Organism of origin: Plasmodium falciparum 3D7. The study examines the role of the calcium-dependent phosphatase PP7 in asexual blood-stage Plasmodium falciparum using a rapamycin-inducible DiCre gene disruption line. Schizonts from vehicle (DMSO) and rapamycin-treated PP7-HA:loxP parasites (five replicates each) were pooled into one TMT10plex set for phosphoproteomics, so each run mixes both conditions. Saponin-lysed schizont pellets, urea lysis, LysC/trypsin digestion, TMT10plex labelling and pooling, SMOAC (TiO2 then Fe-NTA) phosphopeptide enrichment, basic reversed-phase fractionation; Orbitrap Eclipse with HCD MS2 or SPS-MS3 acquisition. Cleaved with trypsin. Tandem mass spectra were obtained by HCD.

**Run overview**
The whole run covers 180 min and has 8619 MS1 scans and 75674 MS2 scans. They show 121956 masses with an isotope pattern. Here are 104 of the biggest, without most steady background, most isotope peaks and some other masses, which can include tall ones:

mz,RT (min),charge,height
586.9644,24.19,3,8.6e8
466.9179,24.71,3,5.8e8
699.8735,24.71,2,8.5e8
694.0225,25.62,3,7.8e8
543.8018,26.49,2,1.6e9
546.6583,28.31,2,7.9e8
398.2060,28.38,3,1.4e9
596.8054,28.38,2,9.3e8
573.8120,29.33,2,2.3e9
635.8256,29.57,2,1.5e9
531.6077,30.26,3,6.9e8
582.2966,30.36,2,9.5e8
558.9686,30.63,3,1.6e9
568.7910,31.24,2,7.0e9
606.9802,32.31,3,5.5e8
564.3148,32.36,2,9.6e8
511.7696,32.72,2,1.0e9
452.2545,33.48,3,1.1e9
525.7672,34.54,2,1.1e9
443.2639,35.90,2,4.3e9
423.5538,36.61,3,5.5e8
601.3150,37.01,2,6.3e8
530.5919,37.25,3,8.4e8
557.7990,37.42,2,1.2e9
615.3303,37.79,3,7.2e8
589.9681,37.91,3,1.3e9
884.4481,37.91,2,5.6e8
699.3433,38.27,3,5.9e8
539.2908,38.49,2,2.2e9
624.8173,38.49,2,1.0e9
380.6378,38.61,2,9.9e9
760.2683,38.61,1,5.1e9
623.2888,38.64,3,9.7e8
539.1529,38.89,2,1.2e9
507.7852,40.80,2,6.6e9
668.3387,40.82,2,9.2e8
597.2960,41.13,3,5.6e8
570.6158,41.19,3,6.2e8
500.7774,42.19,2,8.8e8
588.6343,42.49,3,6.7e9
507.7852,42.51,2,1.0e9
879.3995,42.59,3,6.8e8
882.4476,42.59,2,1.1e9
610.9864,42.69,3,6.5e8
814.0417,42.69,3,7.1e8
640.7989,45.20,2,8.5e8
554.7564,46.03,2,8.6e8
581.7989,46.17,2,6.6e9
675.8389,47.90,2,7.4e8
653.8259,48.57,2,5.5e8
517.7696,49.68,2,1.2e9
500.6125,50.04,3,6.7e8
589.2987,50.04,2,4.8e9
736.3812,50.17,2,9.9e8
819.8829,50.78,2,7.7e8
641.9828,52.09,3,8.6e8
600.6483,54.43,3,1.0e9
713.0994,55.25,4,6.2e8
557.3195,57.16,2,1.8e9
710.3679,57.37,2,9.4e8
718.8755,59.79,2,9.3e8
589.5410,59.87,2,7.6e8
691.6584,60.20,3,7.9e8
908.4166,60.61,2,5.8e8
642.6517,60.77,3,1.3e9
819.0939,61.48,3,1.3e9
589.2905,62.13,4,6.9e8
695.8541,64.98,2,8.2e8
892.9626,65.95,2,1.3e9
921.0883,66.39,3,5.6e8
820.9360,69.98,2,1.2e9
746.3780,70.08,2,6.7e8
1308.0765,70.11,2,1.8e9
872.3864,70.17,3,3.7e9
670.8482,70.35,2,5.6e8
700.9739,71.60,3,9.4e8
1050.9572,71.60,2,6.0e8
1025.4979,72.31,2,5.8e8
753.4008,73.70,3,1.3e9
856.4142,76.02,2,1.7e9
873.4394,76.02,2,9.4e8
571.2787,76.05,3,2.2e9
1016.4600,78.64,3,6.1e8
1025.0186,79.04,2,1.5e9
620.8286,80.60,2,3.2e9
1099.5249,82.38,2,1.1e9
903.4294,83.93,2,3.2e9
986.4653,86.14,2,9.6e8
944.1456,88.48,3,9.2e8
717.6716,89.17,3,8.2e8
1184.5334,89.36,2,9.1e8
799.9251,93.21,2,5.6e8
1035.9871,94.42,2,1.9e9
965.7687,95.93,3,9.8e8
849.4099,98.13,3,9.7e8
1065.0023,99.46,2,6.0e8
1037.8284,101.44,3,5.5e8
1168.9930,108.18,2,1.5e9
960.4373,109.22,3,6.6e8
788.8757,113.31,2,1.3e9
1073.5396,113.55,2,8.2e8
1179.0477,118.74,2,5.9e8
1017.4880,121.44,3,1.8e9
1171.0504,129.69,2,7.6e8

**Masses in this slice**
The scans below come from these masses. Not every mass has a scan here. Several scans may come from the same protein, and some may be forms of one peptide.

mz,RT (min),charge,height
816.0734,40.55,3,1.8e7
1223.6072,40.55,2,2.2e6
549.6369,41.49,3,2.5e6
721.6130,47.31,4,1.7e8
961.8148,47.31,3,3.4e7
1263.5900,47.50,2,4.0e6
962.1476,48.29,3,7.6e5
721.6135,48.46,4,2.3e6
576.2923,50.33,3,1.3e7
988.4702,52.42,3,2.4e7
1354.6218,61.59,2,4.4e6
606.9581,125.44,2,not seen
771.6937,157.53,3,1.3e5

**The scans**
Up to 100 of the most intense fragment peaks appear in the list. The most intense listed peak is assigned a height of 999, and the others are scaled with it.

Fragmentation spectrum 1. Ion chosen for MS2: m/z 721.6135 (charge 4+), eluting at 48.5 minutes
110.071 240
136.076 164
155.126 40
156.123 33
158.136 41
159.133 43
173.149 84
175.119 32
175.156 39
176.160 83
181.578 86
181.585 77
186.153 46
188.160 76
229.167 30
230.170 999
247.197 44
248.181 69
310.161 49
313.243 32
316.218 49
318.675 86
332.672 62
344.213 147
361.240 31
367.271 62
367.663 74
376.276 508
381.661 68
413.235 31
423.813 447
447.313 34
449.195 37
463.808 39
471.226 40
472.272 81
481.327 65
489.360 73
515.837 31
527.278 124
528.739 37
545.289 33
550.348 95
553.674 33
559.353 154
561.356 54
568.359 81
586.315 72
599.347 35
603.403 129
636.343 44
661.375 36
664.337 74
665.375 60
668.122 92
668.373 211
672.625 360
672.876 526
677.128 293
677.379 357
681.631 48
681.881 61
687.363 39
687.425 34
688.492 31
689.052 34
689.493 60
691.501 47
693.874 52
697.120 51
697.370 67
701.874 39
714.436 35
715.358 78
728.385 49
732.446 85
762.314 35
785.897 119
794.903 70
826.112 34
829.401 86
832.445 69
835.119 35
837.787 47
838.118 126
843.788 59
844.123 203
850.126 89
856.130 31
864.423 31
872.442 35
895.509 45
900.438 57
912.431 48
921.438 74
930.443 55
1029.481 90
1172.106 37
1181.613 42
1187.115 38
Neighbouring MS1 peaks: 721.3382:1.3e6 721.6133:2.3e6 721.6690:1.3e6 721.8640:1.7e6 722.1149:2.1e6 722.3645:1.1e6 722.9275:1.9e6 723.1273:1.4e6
Sequences that fit:
1. [TMT6plex]-NQNENAEK[TMT6plex]S[Phospho]DSS[Phospho]DLK[TMT6plex]K[TMT6plex] 0.85
2. [TMT6plex]-NQNENAEK[TMT6plex]S[Phospho]DS[Phospho]SDLK[TMT6plex]K[TMT6plex] 0.05
The peaks do not settle the modification site.
Source protein: H/ACA ribonucleoprotein complex subunit 4, putative (PF3D7_1417500, Q8ILS0)
Matched peaks (best match): 230.17 (intact tag) | 316.22 (a(1)) | 344.21 (b(1)) | 367.27 (y(2)^2) | 376.28 (y(1)) | 423.81 (y(3)^2) | 472.27 (b(2)) | 481.33 (y(4)^2) | 515.84 (y(5)-98^2) | 559.35 (y(6)-98^2) | 586.32 (b(3)) | 687.36 (a(4)) | 693.87 (b(8)^2) | 697.12 (precursor-98^4) | 697.37 (precursor-98^4+i) | 715.36 (b(4)) | 728.39 (b(9)-98^2) | 785.90 (b(10)-98^2) | 829.40 (b(5)) | 872.44 (a(6)) | 900.44 (b(6)) | 1029.48 (b(7))

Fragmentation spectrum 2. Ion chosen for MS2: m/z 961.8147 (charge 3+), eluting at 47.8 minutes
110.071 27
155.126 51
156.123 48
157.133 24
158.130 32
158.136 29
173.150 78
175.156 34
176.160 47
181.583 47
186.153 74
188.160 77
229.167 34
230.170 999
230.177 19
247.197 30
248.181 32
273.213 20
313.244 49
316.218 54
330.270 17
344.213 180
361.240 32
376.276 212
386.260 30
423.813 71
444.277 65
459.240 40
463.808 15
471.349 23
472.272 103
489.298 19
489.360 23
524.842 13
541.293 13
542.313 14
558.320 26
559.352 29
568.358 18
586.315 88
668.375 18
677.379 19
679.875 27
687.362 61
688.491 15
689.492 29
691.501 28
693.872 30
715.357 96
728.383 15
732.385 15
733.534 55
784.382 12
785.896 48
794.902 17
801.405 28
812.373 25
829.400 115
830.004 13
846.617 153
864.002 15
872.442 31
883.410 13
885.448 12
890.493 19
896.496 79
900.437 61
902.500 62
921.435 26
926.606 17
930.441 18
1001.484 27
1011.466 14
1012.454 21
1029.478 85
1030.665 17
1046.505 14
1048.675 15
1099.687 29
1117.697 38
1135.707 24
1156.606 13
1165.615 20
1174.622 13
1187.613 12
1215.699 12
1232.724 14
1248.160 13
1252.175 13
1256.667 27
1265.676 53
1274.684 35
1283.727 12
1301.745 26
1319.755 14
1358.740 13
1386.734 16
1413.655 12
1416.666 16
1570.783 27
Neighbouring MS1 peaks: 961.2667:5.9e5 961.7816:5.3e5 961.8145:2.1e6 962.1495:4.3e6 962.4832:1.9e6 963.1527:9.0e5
Same neutral mass as scan 1, in a different charge state. A modification may sit on another residue here, which would move the fragments between the two sites. Recurring here: that scan's b(3), b(4), b(5), b(6), b(7), b(8)^2, y(1) and y(3)^2.
Sequences that fit:
1. [TMT6plex]-NQNENAEK[TMT6plex]S[Phospho]DS[Phospho]SDLK[TMT6plex]K[TMT6plex] 0.95
2. [TMT6plex]-NQNENAEK[TMT6plex]S[Phospho]DSS[Phospho]DLK[TMT6plex]K[TMT6plex] 0.05
The peaks do not settle the modification site.
Source protein: H/ACA ribonucleoprotein complex subunit 4, putative (PF3D7_1417500, Q8ILS0)
Matched peaks (best match): 230.17 (intact tag) | 316.22 (a(1)) | 344.21 (b(1)) | 376.28 (y(1)) | 423.81 (y(3)^2) | 444.28 (a(2)) | 472.27 (b(2)) | 524.84 (y(5)^2) | 558.32 (a(3)) | 559.35 (y(6)-98^2) | 586.32 (b(3)) | 687.36 (a(4)) | 693.87 (b(8)^2) | 715.36 (b(4)) | 728.38 (b(9)-98^2) | 733.53 (y(2)) | 785.90 (b(10)-98^2) | 801.41 (a(5)) | 812.37 (b(5)-17) | 829.40 (b(5)) | 846.62 (y(3)) | 872.44 (a(6)) | 883.41 (b(6)-17) | 900.44 (b(6)) | 1001.48 (a(7)) | 1011.47 (b(7)-18) | 1012.45 (b(7)-17) | 1029.48 (b(7)) | 1030.67 (y(5)-18) | 1048.68 (y(5)) | 1117.70 (y(6)-98) | 1232.72 (y(7)-98) | 1358.74 (a(8)) | 1386.73 (b(8)) | 1570.78 (b(10)-98)

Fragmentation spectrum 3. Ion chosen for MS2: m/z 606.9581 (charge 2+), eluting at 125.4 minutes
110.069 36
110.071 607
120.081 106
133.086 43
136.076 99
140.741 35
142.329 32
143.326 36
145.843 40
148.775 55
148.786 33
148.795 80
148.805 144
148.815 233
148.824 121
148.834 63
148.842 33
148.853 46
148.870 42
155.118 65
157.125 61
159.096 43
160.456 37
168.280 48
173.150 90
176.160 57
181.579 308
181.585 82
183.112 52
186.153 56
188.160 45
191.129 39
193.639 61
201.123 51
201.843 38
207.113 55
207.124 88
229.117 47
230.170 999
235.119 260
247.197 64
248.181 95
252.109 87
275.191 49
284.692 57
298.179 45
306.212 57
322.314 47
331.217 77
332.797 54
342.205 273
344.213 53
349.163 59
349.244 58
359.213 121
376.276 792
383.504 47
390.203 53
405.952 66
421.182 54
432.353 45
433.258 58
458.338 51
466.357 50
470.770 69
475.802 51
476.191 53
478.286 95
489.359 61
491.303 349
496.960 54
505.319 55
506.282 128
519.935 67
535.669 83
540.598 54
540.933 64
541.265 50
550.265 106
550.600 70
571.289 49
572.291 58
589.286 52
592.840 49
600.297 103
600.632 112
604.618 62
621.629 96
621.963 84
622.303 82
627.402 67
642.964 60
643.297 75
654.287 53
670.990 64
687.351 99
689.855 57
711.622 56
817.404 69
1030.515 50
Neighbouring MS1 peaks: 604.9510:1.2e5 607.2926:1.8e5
Sequences that fit: no confident match

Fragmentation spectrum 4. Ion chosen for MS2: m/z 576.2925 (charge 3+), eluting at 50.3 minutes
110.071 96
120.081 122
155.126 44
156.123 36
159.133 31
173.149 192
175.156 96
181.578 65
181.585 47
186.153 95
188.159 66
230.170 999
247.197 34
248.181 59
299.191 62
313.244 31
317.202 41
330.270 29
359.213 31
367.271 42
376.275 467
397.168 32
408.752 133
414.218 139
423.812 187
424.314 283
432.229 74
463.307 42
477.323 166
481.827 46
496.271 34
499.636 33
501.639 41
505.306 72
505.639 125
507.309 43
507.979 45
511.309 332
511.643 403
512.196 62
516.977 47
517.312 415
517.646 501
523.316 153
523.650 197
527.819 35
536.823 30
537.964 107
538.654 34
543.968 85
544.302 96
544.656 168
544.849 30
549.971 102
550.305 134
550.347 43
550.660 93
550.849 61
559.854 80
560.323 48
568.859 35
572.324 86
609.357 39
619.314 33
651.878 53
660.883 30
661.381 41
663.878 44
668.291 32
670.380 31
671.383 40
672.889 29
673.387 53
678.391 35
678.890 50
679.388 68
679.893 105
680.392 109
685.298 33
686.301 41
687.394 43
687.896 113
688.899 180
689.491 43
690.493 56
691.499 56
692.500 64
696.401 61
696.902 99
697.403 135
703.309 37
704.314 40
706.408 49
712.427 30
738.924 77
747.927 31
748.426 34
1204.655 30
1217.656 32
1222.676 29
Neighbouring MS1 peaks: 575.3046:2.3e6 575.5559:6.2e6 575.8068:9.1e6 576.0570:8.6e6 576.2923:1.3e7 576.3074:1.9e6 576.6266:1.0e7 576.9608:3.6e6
Sequences that fit:
1. [TMT6plex]-SDS[Phospho]S[Phospho]DLK[TMT6plex]K[TMT6plex] 0.50
2. [TMT6plex]-S[Phospho]DSS[Phospho]DLK[TMT6plex]K[TMT6plex] 0.20
3. [TMT6plex]-S[Phospho]DS[Phospho]SDLK[TMT6plex]K[TMT6plex] 0.20
The peaks do not settle the modification site.
Source protein: H/ACA ribonucleoprotein complex subunit 4, putative (PF3D7_1417500, Q8ILS0)
Matched peaks (best match): 230.17 (intact tag) | 317.20 (b(1)) | 367.27 (y(2)^2) | 376.28 (y(1)) | 414.22 (b(2)-18) | 423.81 (y(3)^2) | 432.23 (b(2))

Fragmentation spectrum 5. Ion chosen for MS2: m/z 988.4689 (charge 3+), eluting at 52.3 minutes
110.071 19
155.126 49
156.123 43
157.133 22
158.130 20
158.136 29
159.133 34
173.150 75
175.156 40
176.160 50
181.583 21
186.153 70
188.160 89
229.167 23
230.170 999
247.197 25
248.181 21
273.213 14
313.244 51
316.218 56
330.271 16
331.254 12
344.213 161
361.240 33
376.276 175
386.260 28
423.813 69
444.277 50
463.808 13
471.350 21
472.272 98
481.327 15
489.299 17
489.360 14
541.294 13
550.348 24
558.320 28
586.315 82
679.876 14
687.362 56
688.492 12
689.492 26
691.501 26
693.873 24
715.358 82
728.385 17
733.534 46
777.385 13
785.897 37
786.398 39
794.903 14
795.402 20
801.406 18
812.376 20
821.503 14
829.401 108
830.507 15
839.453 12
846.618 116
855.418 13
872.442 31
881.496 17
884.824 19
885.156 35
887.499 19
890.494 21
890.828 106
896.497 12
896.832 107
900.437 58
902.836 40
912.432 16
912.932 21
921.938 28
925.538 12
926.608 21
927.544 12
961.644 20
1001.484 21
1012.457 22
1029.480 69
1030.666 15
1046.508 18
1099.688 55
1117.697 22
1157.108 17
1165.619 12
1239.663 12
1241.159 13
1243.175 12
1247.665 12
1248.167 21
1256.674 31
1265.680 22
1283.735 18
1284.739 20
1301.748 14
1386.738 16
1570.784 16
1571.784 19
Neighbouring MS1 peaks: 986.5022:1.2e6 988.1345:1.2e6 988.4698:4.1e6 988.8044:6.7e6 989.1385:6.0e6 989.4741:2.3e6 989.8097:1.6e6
Against scan 1, this peptide measures about 79.96 Da heavier. Shared peaks include scan 1's b(4), b(5), b(6), b(7), b(8)^2, y(1), y(3)^2 and y(4)^2.
Sequences that fit:
1. [TMT6plex]-NQNENAEK[TMT6plex]S[Phospho]DS[Phospho]S[Phospho]DLK[TMT6plex]K[TMT6plex] 0.99
Source protein: H/ACA ribonucleoprotein complex subunit 4, putative (PF3D7_1417500, Q8ILS0)
Matched peaks: 230.17 (intact tag) | 316.22 (a(1)) | 344.21 (b(1)) | 376.28 (y(1)) | 423.81 (y(3)^2) | 444.28 (a(2)) | 472.27 (b(2)) | 481.33 (y(4)^2) | 558.32 (a(3)) | 586.32 (b(3)) | 687.36 (a(4)) | 693.87 (b(8)^2) | 715.36 (b(4)) | 728.39 (b(9)-98^2) | 733.53 (y(2)) | 785.90 (b(10)-98^2) | 786.40 (b(10)-98^2+i) | 801.41 (a(5)) | 812.38 (b(5)-17) | 829.40 (b(5)) | 846.62 (y(3)) | 872.44 (a(6)) | 900.44 (b(6)) | 961.64 (y(4)) | 1001.48 (a(7)) | 1012.46 (b(7)-17) | 1029.48 (b(7)) | 1030.67 (y(5)-98) | 1386.74 (b(8)) | 1570.78 (b(10)-98) | 1571.78 (b(10)-98+i)

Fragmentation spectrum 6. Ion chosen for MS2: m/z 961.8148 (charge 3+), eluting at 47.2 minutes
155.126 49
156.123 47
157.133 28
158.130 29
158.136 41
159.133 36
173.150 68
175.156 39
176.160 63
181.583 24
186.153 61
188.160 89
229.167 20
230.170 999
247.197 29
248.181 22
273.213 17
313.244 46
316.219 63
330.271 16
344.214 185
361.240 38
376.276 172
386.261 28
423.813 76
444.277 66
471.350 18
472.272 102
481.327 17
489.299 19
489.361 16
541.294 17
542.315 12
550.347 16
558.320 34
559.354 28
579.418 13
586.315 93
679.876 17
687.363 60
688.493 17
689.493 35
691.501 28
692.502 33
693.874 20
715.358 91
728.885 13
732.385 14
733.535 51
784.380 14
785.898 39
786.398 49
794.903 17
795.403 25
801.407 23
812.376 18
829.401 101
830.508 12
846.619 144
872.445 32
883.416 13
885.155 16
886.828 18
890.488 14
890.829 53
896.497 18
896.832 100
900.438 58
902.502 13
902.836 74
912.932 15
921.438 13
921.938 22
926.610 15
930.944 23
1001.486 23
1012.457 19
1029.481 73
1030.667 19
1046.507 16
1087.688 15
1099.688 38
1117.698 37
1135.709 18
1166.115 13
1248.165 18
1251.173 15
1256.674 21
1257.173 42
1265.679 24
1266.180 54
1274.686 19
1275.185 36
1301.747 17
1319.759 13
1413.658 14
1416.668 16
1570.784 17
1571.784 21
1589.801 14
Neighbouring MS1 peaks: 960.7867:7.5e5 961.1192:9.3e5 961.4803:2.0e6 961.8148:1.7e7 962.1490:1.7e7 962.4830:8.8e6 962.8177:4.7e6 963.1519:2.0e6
The same precursor as scan 2. A modification may sit on another residue here, which would move the fragments between the two sites. The peaks in common include scan 2's b(5), b(6), b(7), b(8)^2, y(1), y(2), y(3) and y(3)^2.
Sequences that fit:
1. [TMT6plex]-NQNENAEK[TMT6plex]S[Phospho]DSS[Phospho]DLK[TMT6plex]K[TMT6plex] 0.65
2. [TMT6plex]-NQNENAEK[TMT6plex]S[Phospho]DS[Phospho]SDLK[TMT6plex]K[TMT6plex] 0.30
The peaks do not settle the modification site.
Source protein: H/ACA ribonucleoprotein complex subunit 4, putative (PF3D7_1417500, Q8ILS0)
Matched peaks (best match): 230.17 (intact tag) | 316.22 (a(1)) | 344.21 (b(1)) | 376.28 (y(1)) | 423.81 (y(3)^2) | 444.28 (a(2)) | 472.27 (b(2)) | 481.33 (y(4)^2) | 558.32 (a(3)) | 559.35 (y(6)-98^2) | 586.32 (b(3)) | 687.36 (a(4)) | 693.87 (b(8)^2) | 715.36 (b(4)) | 733.54 (y(2)) | 785.90 (b(10)-98^2) | 786.40 (b(10)-98^2+i) | 801.41 (a(5)) | 812.38 (b(5)-17) | 829.40 (b(5)) | 846.62 (y(3)) | 872.45 (a(6)) | 883.42 (b(6)-17) | 900.44 (b(6)) | 1001.49 (a(7)) | 1012.46 (b(7)-17) | 1029.48 (b(7)) | 1030.67 (y(5)-98) | 1117.70 (y(6)-98) | 1570.78 (b(10)-98) | 1571.78 (b(10)-98+i)

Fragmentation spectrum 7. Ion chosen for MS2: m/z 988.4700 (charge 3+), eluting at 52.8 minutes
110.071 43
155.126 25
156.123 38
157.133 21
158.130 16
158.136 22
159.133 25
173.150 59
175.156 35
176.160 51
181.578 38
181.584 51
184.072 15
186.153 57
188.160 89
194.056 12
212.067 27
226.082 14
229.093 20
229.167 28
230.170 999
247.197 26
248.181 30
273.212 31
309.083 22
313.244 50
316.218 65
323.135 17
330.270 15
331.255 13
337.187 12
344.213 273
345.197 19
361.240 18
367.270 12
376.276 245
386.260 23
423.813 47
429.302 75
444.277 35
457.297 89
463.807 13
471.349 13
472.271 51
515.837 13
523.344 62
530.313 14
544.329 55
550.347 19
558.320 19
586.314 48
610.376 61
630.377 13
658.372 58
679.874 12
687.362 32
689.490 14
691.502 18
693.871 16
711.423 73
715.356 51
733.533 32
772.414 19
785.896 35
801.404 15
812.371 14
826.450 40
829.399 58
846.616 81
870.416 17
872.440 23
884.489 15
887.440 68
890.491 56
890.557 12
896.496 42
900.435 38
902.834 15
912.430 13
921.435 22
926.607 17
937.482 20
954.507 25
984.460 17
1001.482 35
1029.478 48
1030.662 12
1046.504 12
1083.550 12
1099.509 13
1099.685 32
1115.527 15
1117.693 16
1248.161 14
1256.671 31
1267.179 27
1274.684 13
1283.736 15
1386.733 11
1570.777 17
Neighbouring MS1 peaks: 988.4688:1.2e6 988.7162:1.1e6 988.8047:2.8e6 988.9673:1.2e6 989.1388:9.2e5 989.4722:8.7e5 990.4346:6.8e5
The same precursor as scan 5. The peaks in common include that scan's b(6), b(7), b(8), b(8)^2, y(1), y(2), y(3) and y(3)^2.
Sequences that fit:
1. [TMT6plex]-NQNENAEK[TMT6plex]S[Phospho]DS[Phospho]S[Phospho]DLK[TMT6plex]K[TMT6plex] 0.95
Source protein: H/ACA ribonucleoprotein complex subunit 4, putative (PF3D7_1417500, Q8ILS0)
Matched peaks: 230.17 (intact tag) | 316.22 (a(1)) | 344.21 (b(1)) | 367.27 (y(2)^2) | 376.28 (y(1)) | 423.81 (y(3)^2) | 444.28 (a(2)) | 472.27 (b(2)) | 515.84 (y(5)-98^2) | 558.32 (a(3)) | 586.31 (b(3)) | 687.36 (a(4)) | 693.87 (b(8)^2) | 715.36 (b(4)) | 733.53 (y(2)) | 785.90 (b(10)-98^2) | 801.40 (a(5)) | 812.37 (b(5)-17) | 829.40 (b(5)) | 846.62 (y(3)) | 872.44 (a(6)) | 900.44 (b(6)) | 1001.48 (a(7)) | 1029.48 (b(7)) | 1030.66 (y(5)-98) | 1386.73 (b(8)) | 1570.78 (b(10)-98)

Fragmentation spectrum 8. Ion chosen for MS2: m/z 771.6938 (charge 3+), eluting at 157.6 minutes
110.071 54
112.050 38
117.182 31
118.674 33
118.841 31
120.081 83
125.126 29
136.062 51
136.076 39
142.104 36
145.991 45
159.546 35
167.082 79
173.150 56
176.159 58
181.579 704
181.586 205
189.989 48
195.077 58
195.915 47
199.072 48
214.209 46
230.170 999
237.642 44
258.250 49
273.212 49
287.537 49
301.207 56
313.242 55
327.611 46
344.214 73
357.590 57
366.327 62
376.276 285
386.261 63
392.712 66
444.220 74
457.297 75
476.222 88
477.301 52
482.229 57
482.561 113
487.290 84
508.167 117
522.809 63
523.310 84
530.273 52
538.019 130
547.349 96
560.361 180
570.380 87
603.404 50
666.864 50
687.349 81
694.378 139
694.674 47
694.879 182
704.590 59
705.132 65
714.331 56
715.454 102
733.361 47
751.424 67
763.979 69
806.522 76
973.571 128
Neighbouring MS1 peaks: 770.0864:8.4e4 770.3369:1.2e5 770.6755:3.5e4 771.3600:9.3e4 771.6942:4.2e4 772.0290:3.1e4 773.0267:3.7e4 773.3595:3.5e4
Sequences that fit: none found

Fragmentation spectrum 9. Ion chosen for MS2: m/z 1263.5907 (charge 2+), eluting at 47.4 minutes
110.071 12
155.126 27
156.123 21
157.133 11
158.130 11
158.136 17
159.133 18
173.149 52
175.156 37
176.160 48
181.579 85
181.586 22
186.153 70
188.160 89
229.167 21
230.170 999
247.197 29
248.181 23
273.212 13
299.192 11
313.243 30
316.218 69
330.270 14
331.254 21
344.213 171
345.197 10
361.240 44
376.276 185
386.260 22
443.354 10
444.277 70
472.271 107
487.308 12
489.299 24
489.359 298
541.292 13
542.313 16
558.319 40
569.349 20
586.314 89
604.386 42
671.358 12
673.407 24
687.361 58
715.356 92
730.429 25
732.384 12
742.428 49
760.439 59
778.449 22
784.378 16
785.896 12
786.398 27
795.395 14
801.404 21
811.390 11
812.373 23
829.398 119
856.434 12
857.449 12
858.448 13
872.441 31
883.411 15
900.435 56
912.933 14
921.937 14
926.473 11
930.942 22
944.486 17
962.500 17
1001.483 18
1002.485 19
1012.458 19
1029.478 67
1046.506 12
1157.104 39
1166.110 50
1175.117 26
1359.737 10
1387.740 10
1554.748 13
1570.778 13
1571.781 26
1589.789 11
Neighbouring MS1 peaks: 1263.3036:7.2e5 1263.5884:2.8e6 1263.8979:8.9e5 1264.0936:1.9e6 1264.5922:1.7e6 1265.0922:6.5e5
Compared with scan 2, the neutral mass is about 357.26 Da lighter. Shared peaks include that scan's b(1), b(2), b(3), b(4), b(5), b(6), b(7) and y(1). Shifted by that mass: that scan's y(3) to 489.36 (y(2) here).
Sequences that fit:
1. [TMT6plex]-NQNENAEK[TMT6plex]S[Phospho]DSS[Phospho]DLK[TMT6plex] 0.80
2. [TMT6plex]-NQNENAEK[TMT6plex]S[Phospho]DS[Phospho]SDLK[TMT6plex] 0.20
The peaks do not settle the modification site.
Source protein: H/ACA ribonucleoprotein complex subunit 4, putative (PF3D7_1417500, Q8ILS0)
Matched peaks (best match): 230.17 (intact tag) | 316.22 (a(1)) | 344.21 (b(1)) | 376.28 (y(1)) | 444.28 (a(2)) | 472.27 (b(2)) | 489.36 (y(2)) | 558.32 (a(3)) | 586.31 (b(3)) | 604.39 (y(3)) | 673.41 (y(4)-98) | 687.36 (a(4)) | 715.36 (b(4)) | 760.44 (y(5)-98) | 785.90 (b(10)-98^2) | 801.40 (a(5)) | 811.39 (b(5)-18) | 812.37 (b(5)-17) | 829.40 (b(5)) | 872.44 (a(6)) | 883.41 (b(6)-17) | 900.44 (b(6)) | 1001.48 (a(7)) | 1002.49 (a(7)+i) | 1012.46 (b(7)-17) | 1029.48 (b(7)) | 1570.78 (b(10)-98)

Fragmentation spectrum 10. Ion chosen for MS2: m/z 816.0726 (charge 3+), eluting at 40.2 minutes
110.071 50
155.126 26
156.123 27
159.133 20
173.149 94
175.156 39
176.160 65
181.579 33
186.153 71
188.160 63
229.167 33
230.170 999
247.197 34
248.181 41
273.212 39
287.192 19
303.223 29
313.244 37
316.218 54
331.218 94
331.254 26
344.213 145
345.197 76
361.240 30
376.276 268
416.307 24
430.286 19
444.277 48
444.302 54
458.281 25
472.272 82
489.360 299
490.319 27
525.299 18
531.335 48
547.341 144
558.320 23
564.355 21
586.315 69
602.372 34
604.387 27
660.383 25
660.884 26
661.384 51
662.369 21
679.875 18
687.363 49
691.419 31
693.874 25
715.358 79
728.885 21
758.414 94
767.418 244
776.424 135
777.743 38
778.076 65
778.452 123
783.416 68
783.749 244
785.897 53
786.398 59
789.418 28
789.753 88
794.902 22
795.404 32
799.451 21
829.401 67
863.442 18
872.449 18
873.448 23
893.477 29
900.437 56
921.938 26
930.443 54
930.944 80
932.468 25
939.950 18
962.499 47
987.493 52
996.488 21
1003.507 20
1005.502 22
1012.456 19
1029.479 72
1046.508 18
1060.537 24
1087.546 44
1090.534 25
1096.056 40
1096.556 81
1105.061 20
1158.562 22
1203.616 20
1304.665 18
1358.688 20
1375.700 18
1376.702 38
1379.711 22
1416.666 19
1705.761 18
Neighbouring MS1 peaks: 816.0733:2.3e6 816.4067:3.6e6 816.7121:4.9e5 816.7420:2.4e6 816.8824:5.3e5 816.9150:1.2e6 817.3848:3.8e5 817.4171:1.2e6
Against scan 2, the neutral mass is about 437.23 Da lighter. The peaks in common include scan 2's b(2), b(3), b(4), b(5), b(6), b(7), b(8)^2 and y(1).
Sequences that fit:
1. [TMT6plex]-NQNENAEK[TMT6plex]S[Phospho]DSSDLK[TMT6plex] 0.99
Source protein: H/ACA ribonucleoprotein complex subunit 4, putative (PF3D7_1417500, Q8ILS0)
Matched peaks: 230.17 (intact tag) | 316.22 (a(1)) | 344.21 (b(1)) | 376.28 (y(1)) | 444.28 (a(2)) | 472.27 (b(2)) | 489.36 (y(2)) | 558.32 (a(3)) | 586.32 (b(3)) | 604.39 (y(3)) | 660.38 (y(8)-98^2) | 660.88 (y(8)-98^2+i) | 687.36 (a(4)) | 691.42 (y(4)) | 693.87 (b(8)^2) | 715.36 (b(4)) | 778.45 (y(5)) | 783.42 (precursor-98^3) | 785.90 (b(10)-98^2) | 786.40 (b(10)-98^2+i) | 829.40 (b(5)) | 872.45 (a(6)) | 893.48 (y(6)) | 900.44 (b(6)) | 930.44 (b(13)-98^2) | 930.94 (b(13)-98^2+i) | 962.50 (y(7)-98) | 1012.46 (b(7)-17) | 1029.48 (b(7))

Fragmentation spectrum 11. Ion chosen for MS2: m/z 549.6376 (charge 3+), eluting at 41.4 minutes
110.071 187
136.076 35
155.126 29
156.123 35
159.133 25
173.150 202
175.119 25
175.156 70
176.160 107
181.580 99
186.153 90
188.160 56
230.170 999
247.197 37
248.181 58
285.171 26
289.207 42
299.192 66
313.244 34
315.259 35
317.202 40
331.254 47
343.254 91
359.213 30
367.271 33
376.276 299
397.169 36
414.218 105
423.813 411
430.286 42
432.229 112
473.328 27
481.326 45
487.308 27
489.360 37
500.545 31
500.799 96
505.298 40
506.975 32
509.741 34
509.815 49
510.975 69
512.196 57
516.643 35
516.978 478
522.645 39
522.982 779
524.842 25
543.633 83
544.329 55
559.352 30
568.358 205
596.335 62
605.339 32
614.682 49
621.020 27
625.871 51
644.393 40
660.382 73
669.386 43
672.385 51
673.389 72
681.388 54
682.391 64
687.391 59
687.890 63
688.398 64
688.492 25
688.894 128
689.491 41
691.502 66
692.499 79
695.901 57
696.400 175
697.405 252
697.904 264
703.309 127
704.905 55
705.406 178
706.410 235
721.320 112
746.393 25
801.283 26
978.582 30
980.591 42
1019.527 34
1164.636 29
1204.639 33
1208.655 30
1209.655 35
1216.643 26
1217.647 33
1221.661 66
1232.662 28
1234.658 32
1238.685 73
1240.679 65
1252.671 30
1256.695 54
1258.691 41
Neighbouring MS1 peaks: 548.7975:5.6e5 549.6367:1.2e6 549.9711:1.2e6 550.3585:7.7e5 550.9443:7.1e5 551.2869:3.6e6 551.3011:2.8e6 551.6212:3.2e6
Against scan 2, the neutral mass is about 1236.53 Da lighter. Recurring here: scan 2's y(1), y(3)^2 and y(5)^2.
Sequences that fit:
1. [TMT6plex]-S[Phospho]DSSDLK[TMT6plex]K[TMT6plex] 0.60
2. [TMT6plex]-SDS[Phospho]SDLK[TMT6plex]K[TMT6plex] 0.30
3. [TMT6plex]-SDSS[Phospho]DLK[TMT6plex]K[TMT6plex] 0.05
The peaks do not settle the modification site.
Source protein: H/ACA ribonucleoprotein complex subunit 4, putative (PF3D7_1417500, Q8ILS0)
Matched peaks (best match): 230.17 (intact tag) | 367.27 (y(2)^2) | 376.28 (y(1)) | 397.17 (b(1)) | 414.22 (b(2)-98) | 423.81 (y(3)^2) | 481.33 (y(4)^2) | 512.20 (b(2)) | 516.98 (precursor-98^3) | 524.84 (y(5)^2) | 543.63 (precursor-18^3) | 559.35 (y(6)-18^2) | 568.36 (y(6)^2) | 625.87 (y(7)^2) | 703.31 (b(5)-98) | 801.28 (b(5))

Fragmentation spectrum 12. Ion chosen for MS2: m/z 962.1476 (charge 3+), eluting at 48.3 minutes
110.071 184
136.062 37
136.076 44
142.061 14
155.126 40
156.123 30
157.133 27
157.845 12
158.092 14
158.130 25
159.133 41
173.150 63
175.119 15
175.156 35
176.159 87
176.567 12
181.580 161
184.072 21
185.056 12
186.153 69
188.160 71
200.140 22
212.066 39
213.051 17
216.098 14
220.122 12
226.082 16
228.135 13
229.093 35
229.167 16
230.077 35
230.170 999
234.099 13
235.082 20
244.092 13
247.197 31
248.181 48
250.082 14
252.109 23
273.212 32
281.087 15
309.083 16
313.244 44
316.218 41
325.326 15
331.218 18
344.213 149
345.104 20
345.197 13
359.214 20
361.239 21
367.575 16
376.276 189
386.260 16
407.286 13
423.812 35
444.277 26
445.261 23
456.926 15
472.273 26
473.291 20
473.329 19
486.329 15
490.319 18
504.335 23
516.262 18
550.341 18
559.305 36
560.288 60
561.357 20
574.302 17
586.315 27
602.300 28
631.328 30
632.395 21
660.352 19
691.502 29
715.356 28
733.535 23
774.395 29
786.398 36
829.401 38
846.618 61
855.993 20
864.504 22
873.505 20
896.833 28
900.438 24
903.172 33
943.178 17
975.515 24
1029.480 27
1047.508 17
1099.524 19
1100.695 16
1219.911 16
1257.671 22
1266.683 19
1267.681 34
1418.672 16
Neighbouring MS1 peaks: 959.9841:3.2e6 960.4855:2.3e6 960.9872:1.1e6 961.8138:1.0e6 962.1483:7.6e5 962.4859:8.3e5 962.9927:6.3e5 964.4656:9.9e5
Sequences that fit:
1. [TMT6plex]-NQNENAEK[TMT6plex]S[Phospho]DS[Phospho]SDLK[TMT6plex]K[TMT6plex] isolated at M+1 0.40
2. [TMT6plex]-NQNENAEK[TMT6plex]SDS[Phospho]S[Phospho]DLK[TMT6plex]K[TMT6plex] isolated at M+1 0.35
3. [TMT6plex]-NQNENAEK[TMT6plex]S[Phospho]DSS[Phospho]DLK[TMT6plex]K[TMT6plex] isolated at M+1 0.20
The peaks do not settle the modification site.
Source protein: H/ACA ribonucleoprotein complex subunit 4, putative (PF3D7_1417500, Q8ILS0)
Matched peaks (best match): 230.17 (intact tag) | 316.22 (a(1)) | 344.21 (b(1)) | 376.28 (y(1)) | 423.81 (y(3)^2) | 444.28 (a(2)) | 472.27 (b(2)) | 586.32 (b(3)) | 715.36 (b(4)) | 733.54 (y(2)) | 829.40 (b(5)) | 846.62 (y(3)) | 900.44 (b(6)) | 1029.48 (b(7))

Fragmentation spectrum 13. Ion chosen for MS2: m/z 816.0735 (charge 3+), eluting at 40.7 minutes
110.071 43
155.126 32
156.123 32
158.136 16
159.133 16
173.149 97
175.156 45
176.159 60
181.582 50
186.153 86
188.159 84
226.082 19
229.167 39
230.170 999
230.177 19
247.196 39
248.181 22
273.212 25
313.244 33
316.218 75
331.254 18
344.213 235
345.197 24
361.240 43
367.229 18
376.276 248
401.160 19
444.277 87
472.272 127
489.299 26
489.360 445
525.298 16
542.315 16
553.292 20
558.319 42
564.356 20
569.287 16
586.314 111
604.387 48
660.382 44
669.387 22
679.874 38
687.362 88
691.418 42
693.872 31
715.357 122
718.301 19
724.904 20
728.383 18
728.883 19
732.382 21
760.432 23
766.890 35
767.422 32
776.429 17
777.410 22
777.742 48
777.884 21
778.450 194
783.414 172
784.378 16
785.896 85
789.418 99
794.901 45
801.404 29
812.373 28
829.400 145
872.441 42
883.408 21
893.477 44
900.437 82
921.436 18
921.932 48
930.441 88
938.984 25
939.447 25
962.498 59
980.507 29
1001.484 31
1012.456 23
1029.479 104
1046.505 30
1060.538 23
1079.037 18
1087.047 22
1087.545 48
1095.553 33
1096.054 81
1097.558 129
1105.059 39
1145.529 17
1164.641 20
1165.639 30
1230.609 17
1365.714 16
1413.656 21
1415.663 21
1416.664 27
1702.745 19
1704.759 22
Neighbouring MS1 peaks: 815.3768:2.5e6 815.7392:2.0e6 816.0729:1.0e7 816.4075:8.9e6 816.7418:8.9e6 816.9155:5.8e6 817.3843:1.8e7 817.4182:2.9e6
The same precursor as scan 10. Shared peaks include that scan's b(7), b(8)^2, y(1), y(2), y(3), y(4), y(5) and y(6).
Sequences that fit:
1. [TMT6plex]-NQNENAEK[TMT6plex]S[Phospho]DSSDLK[TMT6plex] 0.99
Source protein: H/ACA ribonucleoprotein complex subunit 4, putative (PF3D7_1417500, Q8ILS0)
Matched peaks: 230.17 (intact tag) | 316.22 (a(1)) | 344.21 (b(1)) | 376.28 (y(1)) | 444.28 (a(2)) | 472.27 (b(2)) | 489.36 (y(2)) | 558.32 (a(3)) | 569.29 (b(3)-17) | 586.31 (b(3)) | 604.39 (y(3)) | 660.38 (y(8)-98^2) | 687.36 (a(4)) | 691.42 (y(4)) | 693.87 (b(8)^2) | 715.36 (b(4)) | 724.90 (y(9)-98^2) | 728.38 (b(9)-98^2) | 728.88 (b(9)-98^2+i) | 760.43 (y(5)-18) | 778.45 (y(5)) | 783.41 (precursor-98^3) | 785.90 (b(10)-98^2) | 801.40 (a(5)) | 812.37 (b(5)-17) | 829.40 (b(5)) | 872.44 (a(6)) | 883.41 (b(6)-17) | 893.48 (y(6)) | 900.44 (b(6)) | 930.44 (b(13)-98^2) | 938.98 (y(13)-98^2) | 962.50 (y(7)-98) | 1001.48 (a(7)) | 1012.46 (b(7)-17) | 1029.48 (b(7))

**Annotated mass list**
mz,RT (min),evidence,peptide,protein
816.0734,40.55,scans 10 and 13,[TMT6plex]-NQNENAEK[TMT6plex]S[Phospho]DSSDLK[TMT6plex],"H/ACA ribonucleoprotein complex subunit 4, putative (Q8ILS0)"
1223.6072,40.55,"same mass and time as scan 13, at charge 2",[TMT6plex]-NQNENAEK[TMT6plex]S[Phospho]DSSDLK[TMT6plex],"H/ACA ribonucleoprotein complex subunit 4, putative (Q8ILS0)"
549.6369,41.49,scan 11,[TMT6plex]-S[Phospho]DSSDLK[TMT6plex]K[TMT6plex] (site uncertain),"H/ACA ribonucleoprotein complex subunit 4, putative (Q8ILS0)"
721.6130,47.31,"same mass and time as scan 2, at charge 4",[TMT6plex]-NQNENAEK[TMT6plex]S[Phospho]DS[Phospho]SDLK[TMT6plex]K[TMT6plex] (site uncertain),"H/ACA ribonucleoprotein complex subunit 4, putative (Q8ILS0)"
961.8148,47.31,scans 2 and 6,[TMT6plex]-NQNENAEK[TMT6plex]S[Phospho]DS[Phospho]SDLK[TMT6plex]K[TMT6plex] (site uncertain),"H/ACA ribonucleoprotein complex subunit 4, putative (Q8ILS0)"
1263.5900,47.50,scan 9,[TMT6plex]-NQNENAEK[TMT6plex]S[Phospho]DSS[Phospho]DLK[TMT6plex] (site uncertain),"H/ACA ribonucleoprotein complex subunit 4, putative (Q8ILS0)"
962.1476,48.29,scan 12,[TMT6plex]-NQNENAEK[TMT6plex]S[Phospho]DS[Phospho]SDLK[TMT6plex]K[TMT6plex] isolated at M+1 (site uncertain),"H/ACA ribonucleoprotein complex subunit 4, putative (Q8ILS0)"
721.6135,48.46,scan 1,[TMT6plex]-NQNENAEK[TMT6plex]S[Phospho]DSS[Phospho]DLK[TMT6plex]K[TMT6plex] (site uncertain),"H/ACA ribonucleoprotein complex subunit 4, putative (Q8ILS0)"
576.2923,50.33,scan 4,[TMT6plex]-SDS[Phospho]S[Phospho]DLK[TMT6plex]K[TMT6plex] (site uncertain),"H/ACA ribonucleoprotein complex subunit 4, putative (Q8ILS0)"
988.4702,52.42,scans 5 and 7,[TMT6plex]-NQNENAEK[TMT6plex]S[Phospho]DS[Phospho]S[Phospho]DLK[TMT6plex]K[TMT6plex],"H/ACA ribonucleoprotein complex subunit 4, putative (Q8ILS0)"
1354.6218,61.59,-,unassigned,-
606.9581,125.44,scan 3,unassigned,-
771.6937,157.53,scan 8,unassigned,-

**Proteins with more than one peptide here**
- Scans 1, 2, 4, 5, 6, 7, 9, 10, 11, 12 and 13: 3 peptides of H/ACA ribonucleoprotein complex subunit 4, putative (PF3D7_1417500, Q8ILS0). These scans cover residues 445-460 of its 466 residues.